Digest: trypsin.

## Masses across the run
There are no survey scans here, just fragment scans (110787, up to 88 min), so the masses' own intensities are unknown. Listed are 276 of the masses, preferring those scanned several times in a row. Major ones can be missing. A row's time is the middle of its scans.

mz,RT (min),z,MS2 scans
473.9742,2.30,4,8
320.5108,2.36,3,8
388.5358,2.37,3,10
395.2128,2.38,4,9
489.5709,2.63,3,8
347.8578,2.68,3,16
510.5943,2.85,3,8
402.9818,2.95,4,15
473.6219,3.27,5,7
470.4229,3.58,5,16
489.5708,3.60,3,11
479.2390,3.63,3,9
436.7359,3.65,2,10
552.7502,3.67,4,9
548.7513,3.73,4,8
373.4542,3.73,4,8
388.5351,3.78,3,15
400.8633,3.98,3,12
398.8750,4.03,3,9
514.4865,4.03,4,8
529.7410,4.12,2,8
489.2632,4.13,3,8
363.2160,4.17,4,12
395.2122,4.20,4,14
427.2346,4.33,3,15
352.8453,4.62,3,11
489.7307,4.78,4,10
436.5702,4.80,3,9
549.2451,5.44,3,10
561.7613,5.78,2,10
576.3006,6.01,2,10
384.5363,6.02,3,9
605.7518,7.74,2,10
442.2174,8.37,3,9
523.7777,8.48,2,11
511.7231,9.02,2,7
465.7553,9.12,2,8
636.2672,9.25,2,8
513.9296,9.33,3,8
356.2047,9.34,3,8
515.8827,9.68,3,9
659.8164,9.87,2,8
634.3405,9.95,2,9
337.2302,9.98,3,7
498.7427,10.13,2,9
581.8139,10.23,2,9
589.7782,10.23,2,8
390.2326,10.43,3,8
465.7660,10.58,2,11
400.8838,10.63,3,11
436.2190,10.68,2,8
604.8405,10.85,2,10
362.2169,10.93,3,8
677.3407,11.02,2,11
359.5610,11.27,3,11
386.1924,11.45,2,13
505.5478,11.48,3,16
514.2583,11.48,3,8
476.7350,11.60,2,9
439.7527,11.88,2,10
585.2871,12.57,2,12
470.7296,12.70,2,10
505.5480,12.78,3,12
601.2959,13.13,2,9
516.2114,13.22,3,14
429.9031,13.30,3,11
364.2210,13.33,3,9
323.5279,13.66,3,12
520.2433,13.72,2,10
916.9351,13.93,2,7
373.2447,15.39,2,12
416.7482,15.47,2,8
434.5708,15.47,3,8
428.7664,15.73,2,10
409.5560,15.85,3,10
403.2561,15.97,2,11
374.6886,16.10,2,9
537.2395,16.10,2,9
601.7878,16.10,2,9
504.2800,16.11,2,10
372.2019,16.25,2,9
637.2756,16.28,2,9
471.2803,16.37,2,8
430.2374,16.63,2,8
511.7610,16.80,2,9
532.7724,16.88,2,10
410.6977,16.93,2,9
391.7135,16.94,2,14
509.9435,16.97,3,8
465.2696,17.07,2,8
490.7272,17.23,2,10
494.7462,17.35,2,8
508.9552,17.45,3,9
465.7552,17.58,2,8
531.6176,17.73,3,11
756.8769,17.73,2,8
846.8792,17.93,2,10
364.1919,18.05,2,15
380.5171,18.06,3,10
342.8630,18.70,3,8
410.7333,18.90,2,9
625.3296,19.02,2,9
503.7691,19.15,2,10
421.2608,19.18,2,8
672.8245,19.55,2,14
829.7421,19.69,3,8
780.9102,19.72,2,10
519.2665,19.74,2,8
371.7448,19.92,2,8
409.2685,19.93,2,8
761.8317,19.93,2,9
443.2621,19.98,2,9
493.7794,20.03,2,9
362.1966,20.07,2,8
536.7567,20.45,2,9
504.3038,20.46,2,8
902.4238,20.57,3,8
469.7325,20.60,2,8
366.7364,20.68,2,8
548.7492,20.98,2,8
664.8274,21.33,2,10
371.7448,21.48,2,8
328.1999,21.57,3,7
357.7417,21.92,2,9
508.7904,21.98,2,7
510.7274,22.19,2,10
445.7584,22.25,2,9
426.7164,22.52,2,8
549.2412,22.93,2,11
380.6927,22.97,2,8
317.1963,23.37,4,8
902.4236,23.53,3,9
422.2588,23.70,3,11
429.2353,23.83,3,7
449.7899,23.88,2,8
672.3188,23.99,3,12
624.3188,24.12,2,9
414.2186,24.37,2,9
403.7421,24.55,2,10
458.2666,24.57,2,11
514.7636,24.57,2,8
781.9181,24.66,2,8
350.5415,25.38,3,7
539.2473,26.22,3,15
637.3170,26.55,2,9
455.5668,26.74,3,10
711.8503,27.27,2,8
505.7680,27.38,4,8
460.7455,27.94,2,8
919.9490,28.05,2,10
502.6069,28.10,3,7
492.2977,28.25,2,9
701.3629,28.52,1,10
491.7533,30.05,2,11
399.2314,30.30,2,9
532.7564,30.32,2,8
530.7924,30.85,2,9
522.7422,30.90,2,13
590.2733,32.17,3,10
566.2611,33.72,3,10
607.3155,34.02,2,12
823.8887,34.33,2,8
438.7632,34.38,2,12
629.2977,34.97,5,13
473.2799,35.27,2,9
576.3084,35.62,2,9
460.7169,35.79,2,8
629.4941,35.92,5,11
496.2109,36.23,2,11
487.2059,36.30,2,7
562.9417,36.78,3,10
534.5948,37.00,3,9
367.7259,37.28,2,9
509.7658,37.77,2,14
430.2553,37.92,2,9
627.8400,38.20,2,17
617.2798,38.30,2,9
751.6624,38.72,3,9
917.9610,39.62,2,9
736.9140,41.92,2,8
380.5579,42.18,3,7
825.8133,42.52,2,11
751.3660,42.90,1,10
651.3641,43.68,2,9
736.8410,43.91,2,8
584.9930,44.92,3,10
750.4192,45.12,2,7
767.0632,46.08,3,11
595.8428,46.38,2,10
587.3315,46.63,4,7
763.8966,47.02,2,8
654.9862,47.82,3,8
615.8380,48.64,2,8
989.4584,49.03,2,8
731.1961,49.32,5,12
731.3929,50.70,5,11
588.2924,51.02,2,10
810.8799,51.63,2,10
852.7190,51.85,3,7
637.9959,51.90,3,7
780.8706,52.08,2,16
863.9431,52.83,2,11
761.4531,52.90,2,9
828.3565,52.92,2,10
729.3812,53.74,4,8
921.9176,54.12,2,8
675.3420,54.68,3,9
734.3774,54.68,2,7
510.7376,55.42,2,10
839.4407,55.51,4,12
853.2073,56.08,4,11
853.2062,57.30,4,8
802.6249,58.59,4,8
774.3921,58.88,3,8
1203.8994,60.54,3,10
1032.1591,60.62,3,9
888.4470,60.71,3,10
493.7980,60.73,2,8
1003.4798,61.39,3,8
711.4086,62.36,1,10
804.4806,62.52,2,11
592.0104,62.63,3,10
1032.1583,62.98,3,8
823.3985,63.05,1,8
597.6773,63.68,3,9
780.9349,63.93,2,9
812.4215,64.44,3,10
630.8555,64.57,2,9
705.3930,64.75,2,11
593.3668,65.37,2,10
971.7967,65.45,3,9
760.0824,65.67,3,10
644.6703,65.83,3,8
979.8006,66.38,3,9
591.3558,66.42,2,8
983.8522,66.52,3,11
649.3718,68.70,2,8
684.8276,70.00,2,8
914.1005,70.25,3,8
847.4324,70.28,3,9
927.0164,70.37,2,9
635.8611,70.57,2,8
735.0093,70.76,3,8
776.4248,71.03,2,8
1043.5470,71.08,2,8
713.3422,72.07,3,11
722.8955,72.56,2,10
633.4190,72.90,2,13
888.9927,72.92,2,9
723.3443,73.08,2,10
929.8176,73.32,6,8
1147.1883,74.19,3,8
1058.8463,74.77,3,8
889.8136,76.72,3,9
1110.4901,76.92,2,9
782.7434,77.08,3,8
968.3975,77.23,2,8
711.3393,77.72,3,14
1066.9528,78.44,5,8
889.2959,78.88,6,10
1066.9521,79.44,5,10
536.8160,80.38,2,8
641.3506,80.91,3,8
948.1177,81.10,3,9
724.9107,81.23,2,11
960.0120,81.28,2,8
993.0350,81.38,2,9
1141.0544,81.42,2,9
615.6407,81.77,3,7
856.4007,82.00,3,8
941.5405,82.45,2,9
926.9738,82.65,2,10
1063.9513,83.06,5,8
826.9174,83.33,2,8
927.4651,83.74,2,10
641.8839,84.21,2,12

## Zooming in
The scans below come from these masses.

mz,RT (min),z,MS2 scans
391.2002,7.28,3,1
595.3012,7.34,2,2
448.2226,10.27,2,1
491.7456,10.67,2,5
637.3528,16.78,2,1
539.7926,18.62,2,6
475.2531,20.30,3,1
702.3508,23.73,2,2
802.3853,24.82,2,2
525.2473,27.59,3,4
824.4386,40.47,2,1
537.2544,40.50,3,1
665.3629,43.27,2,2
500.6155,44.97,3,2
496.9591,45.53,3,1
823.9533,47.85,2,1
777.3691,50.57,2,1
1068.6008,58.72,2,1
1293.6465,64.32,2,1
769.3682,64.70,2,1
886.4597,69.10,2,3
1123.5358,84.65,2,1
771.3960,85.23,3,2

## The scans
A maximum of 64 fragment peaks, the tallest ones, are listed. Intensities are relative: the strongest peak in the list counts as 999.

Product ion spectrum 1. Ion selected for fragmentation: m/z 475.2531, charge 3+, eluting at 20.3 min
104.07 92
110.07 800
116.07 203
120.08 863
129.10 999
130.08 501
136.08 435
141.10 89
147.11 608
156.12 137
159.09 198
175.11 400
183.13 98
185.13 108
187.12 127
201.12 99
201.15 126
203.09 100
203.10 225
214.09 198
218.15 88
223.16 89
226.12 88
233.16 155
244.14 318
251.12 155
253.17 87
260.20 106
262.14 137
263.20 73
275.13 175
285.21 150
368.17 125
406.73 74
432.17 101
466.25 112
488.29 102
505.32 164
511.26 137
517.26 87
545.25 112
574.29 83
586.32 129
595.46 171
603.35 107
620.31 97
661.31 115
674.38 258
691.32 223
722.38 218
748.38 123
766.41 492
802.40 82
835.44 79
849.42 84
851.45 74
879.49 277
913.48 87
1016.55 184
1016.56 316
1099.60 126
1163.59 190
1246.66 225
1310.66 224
What each peak is: 129.10 [y1-18]; 120.08 [F immonium]; 110.07 [H immonium]; 766.41 [y6]; 136.08 [Y immonium]; 879.49 [y7]; 1246.66 [y10-64]; 1310.66 [y10]; 1163.59 [y9]; 1016.55 [y8]; 233.16 [a2]; 586.32 [y5-17]; 1099.60 [y9-64]; 545.25 [b4]; 603.35 [y5]; 260.20 [y2]; 432.17 [internal FM(ox)H]; 517.26 [a4]
Suggested sequence: LFM(ox)HIYQTNLK
Probability: 99%

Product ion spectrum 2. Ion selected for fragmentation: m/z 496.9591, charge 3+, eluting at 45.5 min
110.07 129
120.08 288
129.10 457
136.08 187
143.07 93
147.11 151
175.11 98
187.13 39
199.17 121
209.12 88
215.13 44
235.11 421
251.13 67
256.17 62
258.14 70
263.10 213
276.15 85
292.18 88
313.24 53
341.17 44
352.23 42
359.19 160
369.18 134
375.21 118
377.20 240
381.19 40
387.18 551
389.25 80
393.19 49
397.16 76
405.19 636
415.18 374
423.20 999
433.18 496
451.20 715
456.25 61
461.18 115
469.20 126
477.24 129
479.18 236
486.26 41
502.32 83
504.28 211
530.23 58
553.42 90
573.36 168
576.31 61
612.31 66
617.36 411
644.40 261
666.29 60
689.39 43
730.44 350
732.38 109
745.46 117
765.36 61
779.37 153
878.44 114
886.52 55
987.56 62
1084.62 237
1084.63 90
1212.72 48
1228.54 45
What each peak is: 129.10 [y1-18]; 644.40 [y6]; 136.08 [Y immonium]; 573.36 [y5]; 147.11 [y1]; 732.38 [b6]; 1084.63 [y10]; 276.15 [y2]; 502.32 [y4]; 389.25 [y3]; 258.14 [y2-18]; 987.56 [b9]; 886.52 [y8]; 1212.72 [y11]
Suggested sequence: IYKPTEIAALLEK
Probability: 90%

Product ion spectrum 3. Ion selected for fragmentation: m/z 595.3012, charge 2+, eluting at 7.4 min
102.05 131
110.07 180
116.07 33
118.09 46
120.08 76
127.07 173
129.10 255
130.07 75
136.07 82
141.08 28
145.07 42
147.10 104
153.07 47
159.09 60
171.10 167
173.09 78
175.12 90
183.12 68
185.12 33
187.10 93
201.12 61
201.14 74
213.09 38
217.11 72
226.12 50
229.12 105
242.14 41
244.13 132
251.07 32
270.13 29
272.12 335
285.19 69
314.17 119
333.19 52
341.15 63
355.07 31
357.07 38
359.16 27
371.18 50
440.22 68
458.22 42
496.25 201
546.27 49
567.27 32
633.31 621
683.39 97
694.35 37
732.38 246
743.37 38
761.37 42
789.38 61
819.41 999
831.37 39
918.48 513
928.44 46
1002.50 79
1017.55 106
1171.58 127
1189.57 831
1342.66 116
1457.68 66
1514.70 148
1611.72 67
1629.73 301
What each peak is: 819.41 [y7]; 633.31 [y5]; 918.48 [y8]; 272.12 [b3]; 732.38 [y6]; 496.25 [y4]; 110.07 [H immonium]; 244.13 [a3]; 314.17 [internal DVV]; 1017.55 [y9]; 175.12 [y1]; 136.07 [Y immonium]; 440.22 [b5-18]; 333.19 [y3]; 458.22 [b5]; 694.35 [b7]
Suggested sequence: GDVVSVHYTGR
Probability: 99%

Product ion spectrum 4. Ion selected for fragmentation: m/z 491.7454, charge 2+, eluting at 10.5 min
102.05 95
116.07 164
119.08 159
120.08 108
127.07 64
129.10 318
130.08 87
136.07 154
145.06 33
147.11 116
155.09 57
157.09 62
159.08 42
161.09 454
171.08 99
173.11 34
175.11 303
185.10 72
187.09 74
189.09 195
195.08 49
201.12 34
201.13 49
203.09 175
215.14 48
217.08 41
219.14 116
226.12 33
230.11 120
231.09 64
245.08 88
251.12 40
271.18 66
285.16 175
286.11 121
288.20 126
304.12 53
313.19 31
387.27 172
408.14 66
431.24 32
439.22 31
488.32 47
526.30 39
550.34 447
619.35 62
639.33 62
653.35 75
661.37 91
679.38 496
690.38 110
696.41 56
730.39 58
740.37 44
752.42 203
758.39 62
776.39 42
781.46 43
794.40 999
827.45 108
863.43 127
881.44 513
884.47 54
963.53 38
What each peak is: 794.40 [y6]; 881.44 [y7]; 679.38 [y5]; 161.09 [a2]; 550.34 [y4]; 189.09 [b2]; 387.27 [y3]; 136.07 [Y immonium]; 863.43 [y7-18]; 288.20 [y2]; 286.11 [b3-18]; 102.05 [E immonium]; 661.37 [y5-18]; 271.18 [y2-17]; 408.14 [internal DEY]; 776.39 [y6-18]
Suggested sequence: TSDEYVLR
Probability: 99%

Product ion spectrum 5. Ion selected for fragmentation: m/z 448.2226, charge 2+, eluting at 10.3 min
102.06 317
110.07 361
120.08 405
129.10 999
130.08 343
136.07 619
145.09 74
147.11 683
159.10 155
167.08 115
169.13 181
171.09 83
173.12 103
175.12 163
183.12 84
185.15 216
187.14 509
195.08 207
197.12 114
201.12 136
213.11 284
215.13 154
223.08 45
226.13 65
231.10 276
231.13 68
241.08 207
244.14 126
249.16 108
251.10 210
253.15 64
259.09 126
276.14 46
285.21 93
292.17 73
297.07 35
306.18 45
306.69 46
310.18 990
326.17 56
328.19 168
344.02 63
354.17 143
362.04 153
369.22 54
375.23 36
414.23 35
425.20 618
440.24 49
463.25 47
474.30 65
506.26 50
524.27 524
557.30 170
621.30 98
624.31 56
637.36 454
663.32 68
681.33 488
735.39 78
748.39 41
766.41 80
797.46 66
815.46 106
What each peak is: 310.18 [y2]; 147.11 [y1]; 136.07 [Y immonium]; 425.20 [y3]; 524.27 [y4]; 637.36 [y5]; 102.06 [a1]; 231.10 [a2]; 241.08 [b2-18]; 328.19 [internal LVD]; 354.17 [b3-18]; 259.09 [b2]; 292.17 [y2-18]; 506.26 [y4-18]; 748.39 [y6-18]
Suggested sequence: EELVDYK
Probability: 99%

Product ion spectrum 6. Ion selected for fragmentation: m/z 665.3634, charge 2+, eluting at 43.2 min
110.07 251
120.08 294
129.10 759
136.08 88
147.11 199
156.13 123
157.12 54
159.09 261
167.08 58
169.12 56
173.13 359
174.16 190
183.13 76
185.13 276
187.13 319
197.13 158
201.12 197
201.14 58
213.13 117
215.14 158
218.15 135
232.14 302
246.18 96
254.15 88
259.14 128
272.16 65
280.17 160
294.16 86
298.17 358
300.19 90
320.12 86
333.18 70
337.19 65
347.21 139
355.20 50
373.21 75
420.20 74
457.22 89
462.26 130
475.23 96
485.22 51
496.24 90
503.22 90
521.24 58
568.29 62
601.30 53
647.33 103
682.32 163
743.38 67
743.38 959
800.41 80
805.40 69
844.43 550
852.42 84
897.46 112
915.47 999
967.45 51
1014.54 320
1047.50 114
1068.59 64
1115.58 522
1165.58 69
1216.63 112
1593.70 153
What each peak is: 915.47 [y8]; 743.38 [y6]; 844.43 [y7]; 1115.58 [y10]; 298.17 [b3-18]; 1014.54 [y9]; 232.14 [y2]; 159.09 [W immonium]; 197.13 [b2-18]; 215.14 [b2]; 1216.63 [y11]; 897.46 [y8-18]; 272.16 [internal TVA]
Suggested sequence: ITTVATPWLDGR
Probability: 99%

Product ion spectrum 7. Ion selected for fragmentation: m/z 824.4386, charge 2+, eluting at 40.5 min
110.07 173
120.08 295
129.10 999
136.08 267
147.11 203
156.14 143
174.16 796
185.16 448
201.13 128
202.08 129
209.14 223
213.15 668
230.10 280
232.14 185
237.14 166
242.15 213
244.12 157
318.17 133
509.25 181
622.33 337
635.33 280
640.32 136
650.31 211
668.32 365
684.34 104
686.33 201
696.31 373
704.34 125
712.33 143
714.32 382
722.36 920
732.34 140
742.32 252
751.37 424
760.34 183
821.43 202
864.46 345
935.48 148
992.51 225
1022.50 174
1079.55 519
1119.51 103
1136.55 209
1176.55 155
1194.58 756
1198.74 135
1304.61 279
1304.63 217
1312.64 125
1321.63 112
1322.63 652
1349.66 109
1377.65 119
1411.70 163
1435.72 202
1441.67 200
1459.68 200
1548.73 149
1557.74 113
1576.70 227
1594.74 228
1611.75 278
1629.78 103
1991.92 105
What each peak is: 1194.58 [y10]; 1322.63 [y11]; 1079.55 [y9]; 751.37 [y6]; 864.46 [y7]; 622.33 [y5]; 136.08 [Y immonium]; 992.51 [y8]; 1304.63 [y11-18]; 1435.72 [y12]; 232.14 [y2]; 509.25 [y4]
Suggested sequence: VLIQDSQLELNYGR
Probability: 99%

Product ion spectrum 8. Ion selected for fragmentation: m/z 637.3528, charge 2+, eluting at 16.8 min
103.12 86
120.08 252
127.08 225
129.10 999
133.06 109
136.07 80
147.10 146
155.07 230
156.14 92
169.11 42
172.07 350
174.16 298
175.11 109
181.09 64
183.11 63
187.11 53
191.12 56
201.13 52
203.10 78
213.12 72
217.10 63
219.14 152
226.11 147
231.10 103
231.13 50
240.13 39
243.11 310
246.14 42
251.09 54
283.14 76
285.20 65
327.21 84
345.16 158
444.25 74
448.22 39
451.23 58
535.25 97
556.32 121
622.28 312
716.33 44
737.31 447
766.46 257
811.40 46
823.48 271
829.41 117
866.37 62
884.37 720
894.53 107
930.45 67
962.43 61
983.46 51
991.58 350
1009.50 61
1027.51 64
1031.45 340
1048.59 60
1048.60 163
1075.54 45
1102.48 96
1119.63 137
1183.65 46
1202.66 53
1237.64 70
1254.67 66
What each peak is: 991.58 [y11]; 823.48 [y9]; 766.46 [y8]; 1119.63 [y13]; 556.32 [y6]; 894.53 [y10]; 283.14 [b4]; 1048.59 [y12]; 451.23 [b6]
Suggested sequence: GPAGPAGPIGPVGAR
Probability: 99%

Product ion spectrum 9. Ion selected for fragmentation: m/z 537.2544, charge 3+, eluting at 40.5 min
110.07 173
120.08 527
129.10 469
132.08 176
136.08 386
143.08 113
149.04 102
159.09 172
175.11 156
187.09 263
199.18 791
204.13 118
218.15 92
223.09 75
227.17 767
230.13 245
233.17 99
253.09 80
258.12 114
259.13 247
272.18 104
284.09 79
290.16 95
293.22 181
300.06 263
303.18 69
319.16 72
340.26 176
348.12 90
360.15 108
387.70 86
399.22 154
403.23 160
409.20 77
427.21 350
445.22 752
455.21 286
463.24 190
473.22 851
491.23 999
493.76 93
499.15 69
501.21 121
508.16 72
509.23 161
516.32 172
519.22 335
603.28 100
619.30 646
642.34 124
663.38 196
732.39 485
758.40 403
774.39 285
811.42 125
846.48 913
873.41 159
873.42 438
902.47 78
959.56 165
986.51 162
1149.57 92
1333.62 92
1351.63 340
What each peak is: 120.08 [F immonium]; 873.42 [y7]; 758.40 [y6]; 136.08 [Y immonium]; 1351.63 [y11]; 230.13 [a2]; 110.07 [H immonium]; 159.09 [W immonium]; 986.51 [y8]; 258.12 [b2]; 493.76 [y8^2]; 1149.57 [y9]; 1333.62 [y11-18]
Suggested sequence: AWDSYIDHEFVAR picked at isotope +1
Probability: 70%
Other possibilities: none of these (30%)

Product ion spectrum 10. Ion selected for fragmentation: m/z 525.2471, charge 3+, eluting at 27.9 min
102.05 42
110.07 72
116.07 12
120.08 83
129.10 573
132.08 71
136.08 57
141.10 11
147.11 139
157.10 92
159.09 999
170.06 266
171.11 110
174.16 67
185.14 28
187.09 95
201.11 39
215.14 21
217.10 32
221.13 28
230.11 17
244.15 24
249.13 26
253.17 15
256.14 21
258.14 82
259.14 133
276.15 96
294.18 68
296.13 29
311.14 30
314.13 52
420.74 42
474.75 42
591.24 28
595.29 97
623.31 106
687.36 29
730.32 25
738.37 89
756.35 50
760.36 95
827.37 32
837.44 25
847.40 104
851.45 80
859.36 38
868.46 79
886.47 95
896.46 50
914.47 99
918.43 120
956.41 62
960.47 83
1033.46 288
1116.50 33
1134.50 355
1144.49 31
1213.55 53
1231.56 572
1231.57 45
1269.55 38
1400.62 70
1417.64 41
What each peak is: 159.09 [W immonium]; 129.10 [a2]; 1231.56 [y11]; 1134.50 [y10]; 1033.46 [y9]; 147.11 [y1]; 918.43 [y8]; 623.31 [y5]; 847.40 [y7]; 276.15 [y2]; 760.36 [y6]; 157.10 [b2]; 120.08 [F immonium]; 258.14 [y2-18]; 110.07 [H immonium]; 1400.62 [y12-17]; 1213.55 [y11-18]; 314.13 [internal PTD]; 102.05 [E immonium]; 1417.64 [y12]; 1116.50 [y10-18]; 296.13 [internal PTD-18]
Suggested sequence: GVWPTDASHFAEEK
Probability: 99%

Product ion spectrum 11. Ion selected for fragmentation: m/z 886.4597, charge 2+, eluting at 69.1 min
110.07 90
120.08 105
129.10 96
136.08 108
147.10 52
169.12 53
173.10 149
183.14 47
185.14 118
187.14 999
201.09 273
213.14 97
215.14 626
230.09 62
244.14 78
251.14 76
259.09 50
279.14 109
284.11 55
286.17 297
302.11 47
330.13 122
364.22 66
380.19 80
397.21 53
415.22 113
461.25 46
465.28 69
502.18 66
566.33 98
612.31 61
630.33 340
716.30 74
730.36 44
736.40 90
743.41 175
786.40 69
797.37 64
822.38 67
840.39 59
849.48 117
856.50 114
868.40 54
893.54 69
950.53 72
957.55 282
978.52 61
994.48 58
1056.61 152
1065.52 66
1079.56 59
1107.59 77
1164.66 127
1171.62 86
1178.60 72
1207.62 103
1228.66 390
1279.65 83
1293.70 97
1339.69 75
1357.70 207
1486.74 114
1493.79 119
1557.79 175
What each peak is: 187.14 [a2]; 215.14 [b2]; 1228.66 [y11]; 630.33 [y5]; 286.17 [b3]; 957.55 [y8]; 1357.70 [y12]; 1557.79 [y14]; 743.41 [y6]; 1056.61 [y9]; 1164.66 [y11-64]; 330.13 [internal AEE]; 1493.79 [b14]; 856.50 [y7]; 1486.74 [y13]; 415.22 [b4]; 279.14 [y2]; 566.33 [y5-64]; 1293.70 [y12-64]; 110.07 [H immonium]; 1279.65 [b12]; 380.19 [y3]; 1339.69 [y12-18]; 716.30 [b7]; 893.54 [y8-64]; 465.28 [internal TLLH]; 797.37 [b8-18]; 612.31 [y5-18]; 397.21 [b4-18]; 259.09 [internal EE]
Suggested sequence: TLAEEGDVTLLHLTM(ox)L
Probability: 99%

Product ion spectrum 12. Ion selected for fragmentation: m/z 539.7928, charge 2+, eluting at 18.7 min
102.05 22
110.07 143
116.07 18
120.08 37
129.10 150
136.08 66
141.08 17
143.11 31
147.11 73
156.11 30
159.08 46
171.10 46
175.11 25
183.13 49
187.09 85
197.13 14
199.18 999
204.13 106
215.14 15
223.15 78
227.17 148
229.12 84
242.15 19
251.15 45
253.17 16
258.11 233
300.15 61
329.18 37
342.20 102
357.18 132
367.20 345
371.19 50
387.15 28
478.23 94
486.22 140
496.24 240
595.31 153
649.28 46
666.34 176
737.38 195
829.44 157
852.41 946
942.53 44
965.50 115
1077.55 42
What each peak is: 199.18 [a2]; 852.41 [y8]; 367.20 [y3]; 496.24 [y4]; 737.38 [y7]; 666.34 [y6]; 595.31 [y5]; 129.10 [y1-18]; 227.17 [b2]; 357.18 [internal DAAV]; 965.50 [y9]; 204.13 [y2]; 342.20 [b3]; 478.23 [y4-18]; 229.12 [internal ID]; 147.11 [y1]; 136.08 [Y immonium]; 300.15 [internal IDA]; 371.19 [internal IDAA]; 102.05 [E immonium]; 242.15 [internal AAV]
Suggested sequence: LIDAAVEYGK
Probability: 99%

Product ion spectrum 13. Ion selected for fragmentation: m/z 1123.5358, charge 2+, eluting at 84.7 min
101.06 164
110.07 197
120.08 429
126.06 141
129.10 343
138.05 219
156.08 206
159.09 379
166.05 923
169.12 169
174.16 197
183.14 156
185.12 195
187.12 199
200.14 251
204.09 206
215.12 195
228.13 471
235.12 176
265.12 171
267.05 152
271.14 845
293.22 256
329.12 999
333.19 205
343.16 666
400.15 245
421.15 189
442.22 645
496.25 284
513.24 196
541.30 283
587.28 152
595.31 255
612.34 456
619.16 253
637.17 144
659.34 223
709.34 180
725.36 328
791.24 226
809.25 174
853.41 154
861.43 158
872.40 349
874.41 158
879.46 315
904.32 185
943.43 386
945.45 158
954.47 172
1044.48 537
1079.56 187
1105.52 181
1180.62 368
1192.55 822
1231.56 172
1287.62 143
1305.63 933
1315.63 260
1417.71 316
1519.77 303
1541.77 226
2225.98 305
What each peak is: 329.12 [y2]; 166.05 [y1]; 343.16 [b3]; 442.22 [b4]; 228.13 [b2]; 612.34 [b6]; 120.08 [F immonium]; 1180.62 [b11-18]; 541.30 [b5]; 595.31 [b6-17]; 200.14 [a2]; 400.15 [y3]; 659.34 [internal PFISVD]; 265.12 [y2-64]
Suggested sequence: NIDVVAINDPFISVDYAAYM(ox)
Probability: 90%

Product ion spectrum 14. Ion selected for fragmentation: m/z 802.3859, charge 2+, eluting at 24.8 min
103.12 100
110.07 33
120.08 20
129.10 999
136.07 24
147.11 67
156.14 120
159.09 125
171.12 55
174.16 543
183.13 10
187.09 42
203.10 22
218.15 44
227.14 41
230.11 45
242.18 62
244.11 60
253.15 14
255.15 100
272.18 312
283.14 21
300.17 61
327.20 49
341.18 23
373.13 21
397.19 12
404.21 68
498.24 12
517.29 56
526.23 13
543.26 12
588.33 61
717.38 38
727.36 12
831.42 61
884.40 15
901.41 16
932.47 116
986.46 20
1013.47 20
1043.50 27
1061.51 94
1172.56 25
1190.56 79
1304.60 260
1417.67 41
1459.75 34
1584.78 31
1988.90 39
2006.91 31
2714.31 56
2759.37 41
What each peak is: 129.10 [y1-18]; 272.18 [a2]; 1304.60 [y12]; 159.09 [W immonium]; 932.47 [y9]; 1061.51 [y10]; 1190.56 [y11]; 404.21 [y4]; 300.17 [b2]; 831.42 [y8]; 588.33 [y6]; 517.29 [y5]; 218.15 [y2]; 1417.67 [y13]; 717.38 [y7]; 1043.50 [y10-18]; 1172.56 [y11-18]; 373.13 [internal NEE]; 526.23 [b4-17]; 397.19 [b3-17]; 543.26 [b4]
Suggested sequence: WINEETNEALGEAK
Probability: 99%

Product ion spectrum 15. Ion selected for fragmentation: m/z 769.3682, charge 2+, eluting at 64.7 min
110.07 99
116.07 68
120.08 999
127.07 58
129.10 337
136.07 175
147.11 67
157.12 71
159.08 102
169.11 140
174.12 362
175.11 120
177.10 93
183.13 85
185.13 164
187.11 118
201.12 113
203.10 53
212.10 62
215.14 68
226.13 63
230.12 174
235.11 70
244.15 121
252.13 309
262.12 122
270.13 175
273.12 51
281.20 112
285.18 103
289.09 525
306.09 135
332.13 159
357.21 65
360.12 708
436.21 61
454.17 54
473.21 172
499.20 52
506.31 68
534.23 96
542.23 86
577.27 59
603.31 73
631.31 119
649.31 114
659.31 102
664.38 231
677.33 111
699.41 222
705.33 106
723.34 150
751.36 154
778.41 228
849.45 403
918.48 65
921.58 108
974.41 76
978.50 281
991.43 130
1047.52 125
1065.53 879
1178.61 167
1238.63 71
What each peak is: 120.08 [F immonium]; 1065.53 [y10]; 360.12 [b3]; 289.09 [b2]; 849.45 [y8]; 978.50 [y9]; 664.38 [y6]; 473.21 [b4]; 1178.61 [y11]; 332.13 [a3]; 1047.52 [y10-18]; 201.12 [internal LS]; 542.23 [b5-18]; 506.31 [y4]; 273.12 [internal NGT]
Suggested sequence: (ac)-MDALSEANGTFALR
Probability: 99%

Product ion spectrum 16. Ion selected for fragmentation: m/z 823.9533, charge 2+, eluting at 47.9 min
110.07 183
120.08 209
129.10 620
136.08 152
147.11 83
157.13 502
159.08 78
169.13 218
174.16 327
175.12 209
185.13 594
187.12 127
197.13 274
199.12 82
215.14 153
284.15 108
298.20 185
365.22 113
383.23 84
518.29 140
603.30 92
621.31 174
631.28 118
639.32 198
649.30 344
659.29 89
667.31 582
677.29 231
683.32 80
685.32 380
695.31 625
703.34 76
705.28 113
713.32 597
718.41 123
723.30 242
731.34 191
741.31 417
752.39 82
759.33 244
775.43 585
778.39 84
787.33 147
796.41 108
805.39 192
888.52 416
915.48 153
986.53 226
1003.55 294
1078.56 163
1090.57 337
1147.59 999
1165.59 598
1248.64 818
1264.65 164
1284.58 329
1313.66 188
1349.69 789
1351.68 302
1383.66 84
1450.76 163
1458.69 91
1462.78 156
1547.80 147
What each peak is: 1147.59 [y11]; 1248.64 [y12]; 1349.69 [y13]; 185.13 [b2]; 775.43 [y7]; 157.13 [a2]; 888.52 [y8]; 1090.57 [y10]; 1003.55 [y9]; 175.12 [y1]; 1462.78 [y14]; 518.29 [y4]; 718.41 [y6]
Suggested sequence: AILTTGSDLGSLTLER
Probability: 99%

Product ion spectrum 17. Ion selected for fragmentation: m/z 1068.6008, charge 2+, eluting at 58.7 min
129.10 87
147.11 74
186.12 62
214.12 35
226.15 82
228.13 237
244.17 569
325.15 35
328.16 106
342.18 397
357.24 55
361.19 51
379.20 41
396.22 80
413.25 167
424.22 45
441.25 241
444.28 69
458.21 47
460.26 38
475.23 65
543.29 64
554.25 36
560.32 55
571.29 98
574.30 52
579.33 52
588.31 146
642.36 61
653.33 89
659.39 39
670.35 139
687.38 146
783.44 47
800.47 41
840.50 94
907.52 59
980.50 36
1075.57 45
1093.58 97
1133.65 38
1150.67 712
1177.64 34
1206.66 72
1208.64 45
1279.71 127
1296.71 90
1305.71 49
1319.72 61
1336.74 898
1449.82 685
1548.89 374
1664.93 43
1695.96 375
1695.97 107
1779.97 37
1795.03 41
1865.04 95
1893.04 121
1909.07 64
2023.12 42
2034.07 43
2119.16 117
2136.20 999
What each peak is: 2136.20 [precursor]; 1336.74 [y12]; 1150.67 [y10]; 1449.82 [y13]; 244.17 [y2]; 342.18 [b3]; 1695.96 [y15]; 1548.89 [y14]; 441.25 [b4]; 228.13 [b2]; 413.25 [a4]; 687.38 [b6]; 588.31 [b5]; 670.35 [b6-17]; 1279.71 [y11]; 1893.04 [b17]; 328.16 [internal NNV]; 571.29 [b5-17]; 1865.04 [a17]; 840.50 [y7]; 1296.71 [b12]; 129.10 [y1-18]; 226.15 [y2-18]; 147.11 [y1]; 444.28 [y4]; 475.23 [internal NNVF]; 1909.07 [y17]; 186.12 [internal NV-28]; 1319.72 [y12-17]; 560.32 [a5]; 361.19 [internal NVF]; 783.44 [b7-17]; 424.22 [b4-17]; 2023.12 [y18]; 800.47 [b7]; 1795.03 [y16]; 659.39 [a6]; 460.26 [internal NVFV]; 1133.65 [y10-17]; 325.15 [b3-17]; 214.12 [internal NV]
Suggested sequence: LNNVFVIGEPGRPWISLPK
Probability: 99%

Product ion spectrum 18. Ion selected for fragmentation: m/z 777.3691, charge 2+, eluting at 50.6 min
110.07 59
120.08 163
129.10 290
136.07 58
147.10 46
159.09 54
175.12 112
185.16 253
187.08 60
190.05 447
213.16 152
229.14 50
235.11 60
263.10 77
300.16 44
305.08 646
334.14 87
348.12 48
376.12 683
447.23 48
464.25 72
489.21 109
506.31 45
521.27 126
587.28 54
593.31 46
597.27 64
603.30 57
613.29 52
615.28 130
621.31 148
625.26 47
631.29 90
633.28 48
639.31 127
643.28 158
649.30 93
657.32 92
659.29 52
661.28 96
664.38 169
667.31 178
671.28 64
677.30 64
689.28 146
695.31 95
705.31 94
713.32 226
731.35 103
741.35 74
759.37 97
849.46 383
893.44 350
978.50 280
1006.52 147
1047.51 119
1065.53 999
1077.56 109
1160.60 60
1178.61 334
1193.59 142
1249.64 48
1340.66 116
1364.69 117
Relative to scan 15, this peptide measures about 16.00 Da heavier. Shared peaks include that scan's y4, y6, y8, y9, y10 and y11. Moved by the same mass: scan 15's b2 to 305.08, b3 to 376.12, b4 to 489.21.
What each peak is: 1065.53 [y10]; 376.12 [b3]; 305.08 [b2]; 190.05 [b1]; 849.46 [y8]; 1178.61 [y11]; 978.50 [y9]; 664.38 [y6]; 120.08 [F immonium]; 1047.51 [y10-18]; 1364.69 [y13]; 175.12 [y1]; 489.21 [b4]; 1160.60 [y11-18]; 348.12 [a3]; 1249.64 [y12]; 506.31 [y4]; 300.16 [internal DAL]
Suggested sequence: (ac)-M(ox)DALSEANGTFALR
Probability: 99%

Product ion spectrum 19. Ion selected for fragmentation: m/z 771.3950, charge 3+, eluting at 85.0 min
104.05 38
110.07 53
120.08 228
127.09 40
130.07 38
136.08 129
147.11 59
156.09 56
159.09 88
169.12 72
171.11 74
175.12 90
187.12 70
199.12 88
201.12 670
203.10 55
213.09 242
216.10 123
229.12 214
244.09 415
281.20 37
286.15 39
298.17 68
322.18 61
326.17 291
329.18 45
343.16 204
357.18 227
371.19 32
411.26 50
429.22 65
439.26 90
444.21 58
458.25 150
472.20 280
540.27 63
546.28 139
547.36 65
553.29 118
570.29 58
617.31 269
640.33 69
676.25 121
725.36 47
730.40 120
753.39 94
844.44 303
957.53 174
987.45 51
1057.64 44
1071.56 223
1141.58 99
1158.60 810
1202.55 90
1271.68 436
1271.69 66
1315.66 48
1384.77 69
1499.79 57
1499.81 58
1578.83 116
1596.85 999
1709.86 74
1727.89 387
What each peak is: 1596.85 [y14]; 1158.60 [y10]; 201.12 [a2]; 1271.68 [y11]; 244.09 [internal NE]; 1727.89 [y15]; 844.44 [y7]; 326.17 [internal PDI]; 472.20 [b4]; 617.31 [y5]; 120.08 [F immonium]; 357.18 [internal INE]; 1071.56 [y9]; 229.12 [b2]; 343.16 [b3]; 957.53 [y8]; 546.28 [y4]; 216.10 [internal NE-28]; 730.40 [y6]; 1578.83 [y14-18]; 1141.58 [y10-17]; 175.12 [y1]; 439.26 [internal PDII]; 1384.77 [y12]; 640.33 [internal PDIISN]; 444.21 [a4]; 1499.79 [y13]; 110.07 [H immonium]; 104.05 [M immonium]
Suggested sequence: DINEIMPDIISNLNIASHFR
Probability: 99%

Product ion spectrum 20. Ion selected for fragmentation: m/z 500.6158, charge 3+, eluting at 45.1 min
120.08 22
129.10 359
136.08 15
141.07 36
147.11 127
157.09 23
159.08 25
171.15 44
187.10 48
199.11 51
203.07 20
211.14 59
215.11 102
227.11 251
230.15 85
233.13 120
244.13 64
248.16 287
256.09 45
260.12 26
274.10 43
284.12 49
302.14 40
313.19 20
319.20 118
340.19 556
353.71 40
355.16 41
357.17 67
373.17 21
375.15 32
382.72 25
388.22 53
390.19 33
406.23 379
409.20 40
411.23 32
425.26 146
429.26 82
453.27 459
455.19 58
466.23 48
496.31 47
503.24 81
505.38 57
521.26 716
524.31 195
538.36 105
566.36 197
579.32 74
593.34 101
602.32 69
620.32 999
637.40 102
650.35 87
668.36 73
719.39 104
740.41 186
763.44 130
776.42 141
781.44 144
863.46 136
What each peak is: 620.32 [y6]; 521.26 [y5]; 340.19 [b3]; 453.27 [b4]; 406.23 [y4]; 129.10 [y1-18]; 248.16 [y2]; 566.36 [b5]; 524.31 [internal PELLA]; 781.44 [b8]; 776.42 [y8]; 763.44 [b8-18]; 147.11 [y1]; 319.20 [y3]; 538.36 [a5]; 719.39 [y7]; 637.40 [b6]; 230.15 [y2-18]; 503.24 [y5-18]; 602.32 [y6-18]; 244.13 [internal SGV]; 211.14 [b2]; 388.22 [y4-18]; 284.12 [internal VDS-18]; 256.09 [internal DSA-18]; 274.10 [internal DSA]; 302.14 [internal VDS]; 141.07 [internal AS-18]; 375.15 [internal DSAT]; 260.12 [internal SAT]; 159.08 [internal AS]; 373.17 [internal VDSA]; 203.07 [internal DS]
Suggested sequence: IPELLASGVVDSATK
Probability: 99%

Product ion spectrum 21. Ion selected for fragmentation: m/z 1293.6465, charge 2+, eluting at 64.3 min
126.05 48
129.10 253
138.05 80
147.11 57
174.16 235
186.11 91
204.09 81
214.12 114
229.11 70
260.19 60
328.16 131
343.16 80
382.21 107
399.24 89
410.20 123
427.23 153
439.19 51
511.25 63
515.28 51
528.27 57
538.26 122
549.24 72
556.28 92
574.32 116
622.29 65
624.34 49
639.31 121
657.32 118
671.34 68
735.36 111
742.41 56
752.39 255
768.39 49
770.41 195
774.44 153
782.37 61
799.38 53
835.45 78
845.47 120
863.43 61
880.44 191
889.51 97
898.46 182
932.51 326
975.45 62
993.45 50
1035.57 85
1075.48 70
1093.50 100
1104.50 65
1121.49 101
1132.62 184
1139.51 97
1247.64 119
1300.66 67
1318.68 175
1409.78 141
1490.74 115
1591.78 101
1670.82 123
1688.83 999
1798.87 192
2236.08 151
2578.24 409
What each peak is: 1688.83 [y17]; 932.51 [y9]; 752.39 [b8-18]; 129.10 [y1-18]; 770.41 [b8]; 1798.87 [y18-18]; 880.44 [b9-18]; 1132.62 [y11]; 898.46 [b9]; 1318.68 [y13]; 774.44 [y7]; 427.23 [b5]; 328.16 [b4]; 1670.82 [y17-18]; 410.20 [b5-17]; 538.26 [b6-18]; 639.31 [b7-18]; 845.47 [y8]; 1247.64 [y12]; 657.32 [b7]; 574.32 [y5]; 1490.74 [y15]; 214.12 [b3]; 1591.78 [y16]; 556.28 [b6]; 343.16 [internal NVE]; 1300.66 [y13-18]; 260.19 [y2]; 147.11 [y1]; 528.27 [a6]; 742.41 [a8]
Suggested sequence: GGVNVETLQPTGDADSISASIENALK
Probability: 99%

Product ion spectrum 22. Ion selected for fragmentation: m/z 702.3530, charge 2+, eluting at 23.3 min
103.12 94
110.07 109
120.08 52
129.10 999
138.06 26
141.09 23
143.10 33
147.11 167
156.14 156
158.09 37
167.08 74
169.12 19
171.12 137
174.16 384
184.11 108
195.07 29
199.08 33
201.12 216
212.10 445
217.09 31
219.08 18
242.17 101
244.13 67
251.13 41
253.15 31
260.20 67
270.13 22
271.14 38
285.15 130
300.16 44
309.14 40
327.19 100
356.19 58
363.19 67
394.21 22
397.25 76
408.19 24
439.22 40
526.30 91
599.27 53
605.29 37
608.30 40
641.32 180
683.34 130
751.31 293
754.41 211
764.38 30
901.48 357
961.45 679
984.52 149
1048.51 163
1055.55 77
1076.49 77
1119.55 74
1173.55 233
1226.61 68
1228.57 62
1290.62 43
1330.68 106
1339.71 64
What each peak is: 129.10 [y1-18]; 901.48 [y7]; 754.41 [y6]; 641.32 [y5]; 1048.51 [y8]; 984.52 [y8-64]; 171.12 [b2]; 285.15 [b3]; 110.07 [H immonium]; 526.30 [y4]; 1055.55 [y9-64]; 397.25 [y3]; 1119.55 [y9]; 1226.61 [y11-64]; 260.20 [y2]; 356.19 [b4]; 120.08 [F immonium]; 1290.62 [y11]; 608.30 [y10-18^2]
Suggested sequence: LGNAM(ox)FIDEHLK
Probability: 99%

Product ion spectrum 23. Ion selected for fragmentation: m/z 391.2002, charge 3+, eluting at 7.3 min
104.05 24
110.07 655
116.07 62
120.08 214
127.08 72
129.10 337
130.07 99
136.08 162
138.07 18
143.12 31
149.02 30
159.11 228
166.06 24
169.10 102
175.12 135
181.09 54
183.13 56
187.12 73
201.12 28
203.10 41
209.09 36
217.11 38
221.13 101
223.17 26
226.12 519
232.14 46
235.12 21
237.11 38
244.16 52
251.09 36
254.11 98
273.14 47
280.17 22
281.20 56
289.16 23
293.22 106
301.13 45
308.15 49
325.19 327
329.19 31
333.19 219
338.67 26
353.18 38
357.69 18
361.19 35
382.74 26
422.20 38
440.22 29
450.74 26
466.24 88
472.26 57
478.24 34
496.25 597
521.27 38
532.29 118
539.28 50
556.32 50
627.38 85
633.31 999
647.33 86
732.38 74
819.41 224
Compared with scan 3, this peptide measures about 18.01 Da lighter. Recurring here: scan 3's y1, y3, y4, y5, y6 and y7. Moved by the same mass: that scan's b3 to 254.11, b5 to 440.22.
What each peak is: 633.31 [y5]; 110.07 [H immonium]; 496.25 [y4]; 226.12 [a3]; 325.19 [a4]; 819.41 [y7]; 333.19 [y3]; 136.08 [Y immonium]; 175.12 [y1]; 254.11 [b3]; 732.38 [y6]; 539.28 [b6]; 308.15 [y5-18^2]; 273.14 [internal HY-28]; 232.14 [y2]; 301.13 [internal HY]; 422.20 [b5-18]; 521.27 [b6-18]; 353.18 [b4]; 478.24 [y4-18]; 440.22 [b5]; 338.67 [b7^2]; 450.74 [y8-18^2]; 357.69 [y6-18^2]
Suggested sequence: GD(-h2o)VVSVHYTGR
Probability: 80%
Other possibilities: none of these (20%)

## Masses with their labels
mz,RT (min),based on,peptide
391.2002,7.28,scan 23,GD(-h2o)VVSVHYTGR (uncertain)
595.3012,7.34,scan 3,GDVVSVHYTGR
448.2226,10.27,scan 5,EELVDYK
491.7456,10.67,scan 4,TSDEYVLR
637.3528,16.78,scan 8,GPAGPAGPIGPVGAR
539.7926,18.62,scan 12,LIDAAVEYGK
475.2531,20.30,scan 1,LFM(ox)HIYQTNLK
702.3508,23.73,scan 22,LGNAM(ox)FIDEHLK
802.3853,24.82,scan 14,WINEETNEALGEAK
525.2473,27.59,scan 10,GVWPTDASHFAEEK
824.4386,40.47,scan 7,VLIQDSQLELNYGR
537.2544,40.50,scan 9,AWDSYIDHEFVAR picked at isotope +1 (uncertain)
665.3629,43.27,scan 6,ITTVATPWLDGR
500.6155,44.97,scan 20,IPELLASGVVDSATK
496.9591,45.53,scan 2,IYKPTEIAALLEK
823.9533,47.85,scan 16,AILTTGSDLGSLTLER
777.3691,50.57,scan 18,(ac)-M(ox)DALSEANGTFALR
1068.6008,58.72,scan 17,LNNVFVIGEPGRPWISLPK
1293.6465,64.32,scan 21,GGVNVETLQPTGDADSISASIENALK
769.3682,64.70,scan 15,(ac)-MDALSEANGTFALR
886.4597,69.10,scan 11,TLAEEGDVTLLHLTM(ox)L
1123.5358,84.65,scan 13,NIDVVAINDPFISVDYAAYM(ox)
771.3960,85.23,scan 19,DINEIMPDIISNLNIASHFR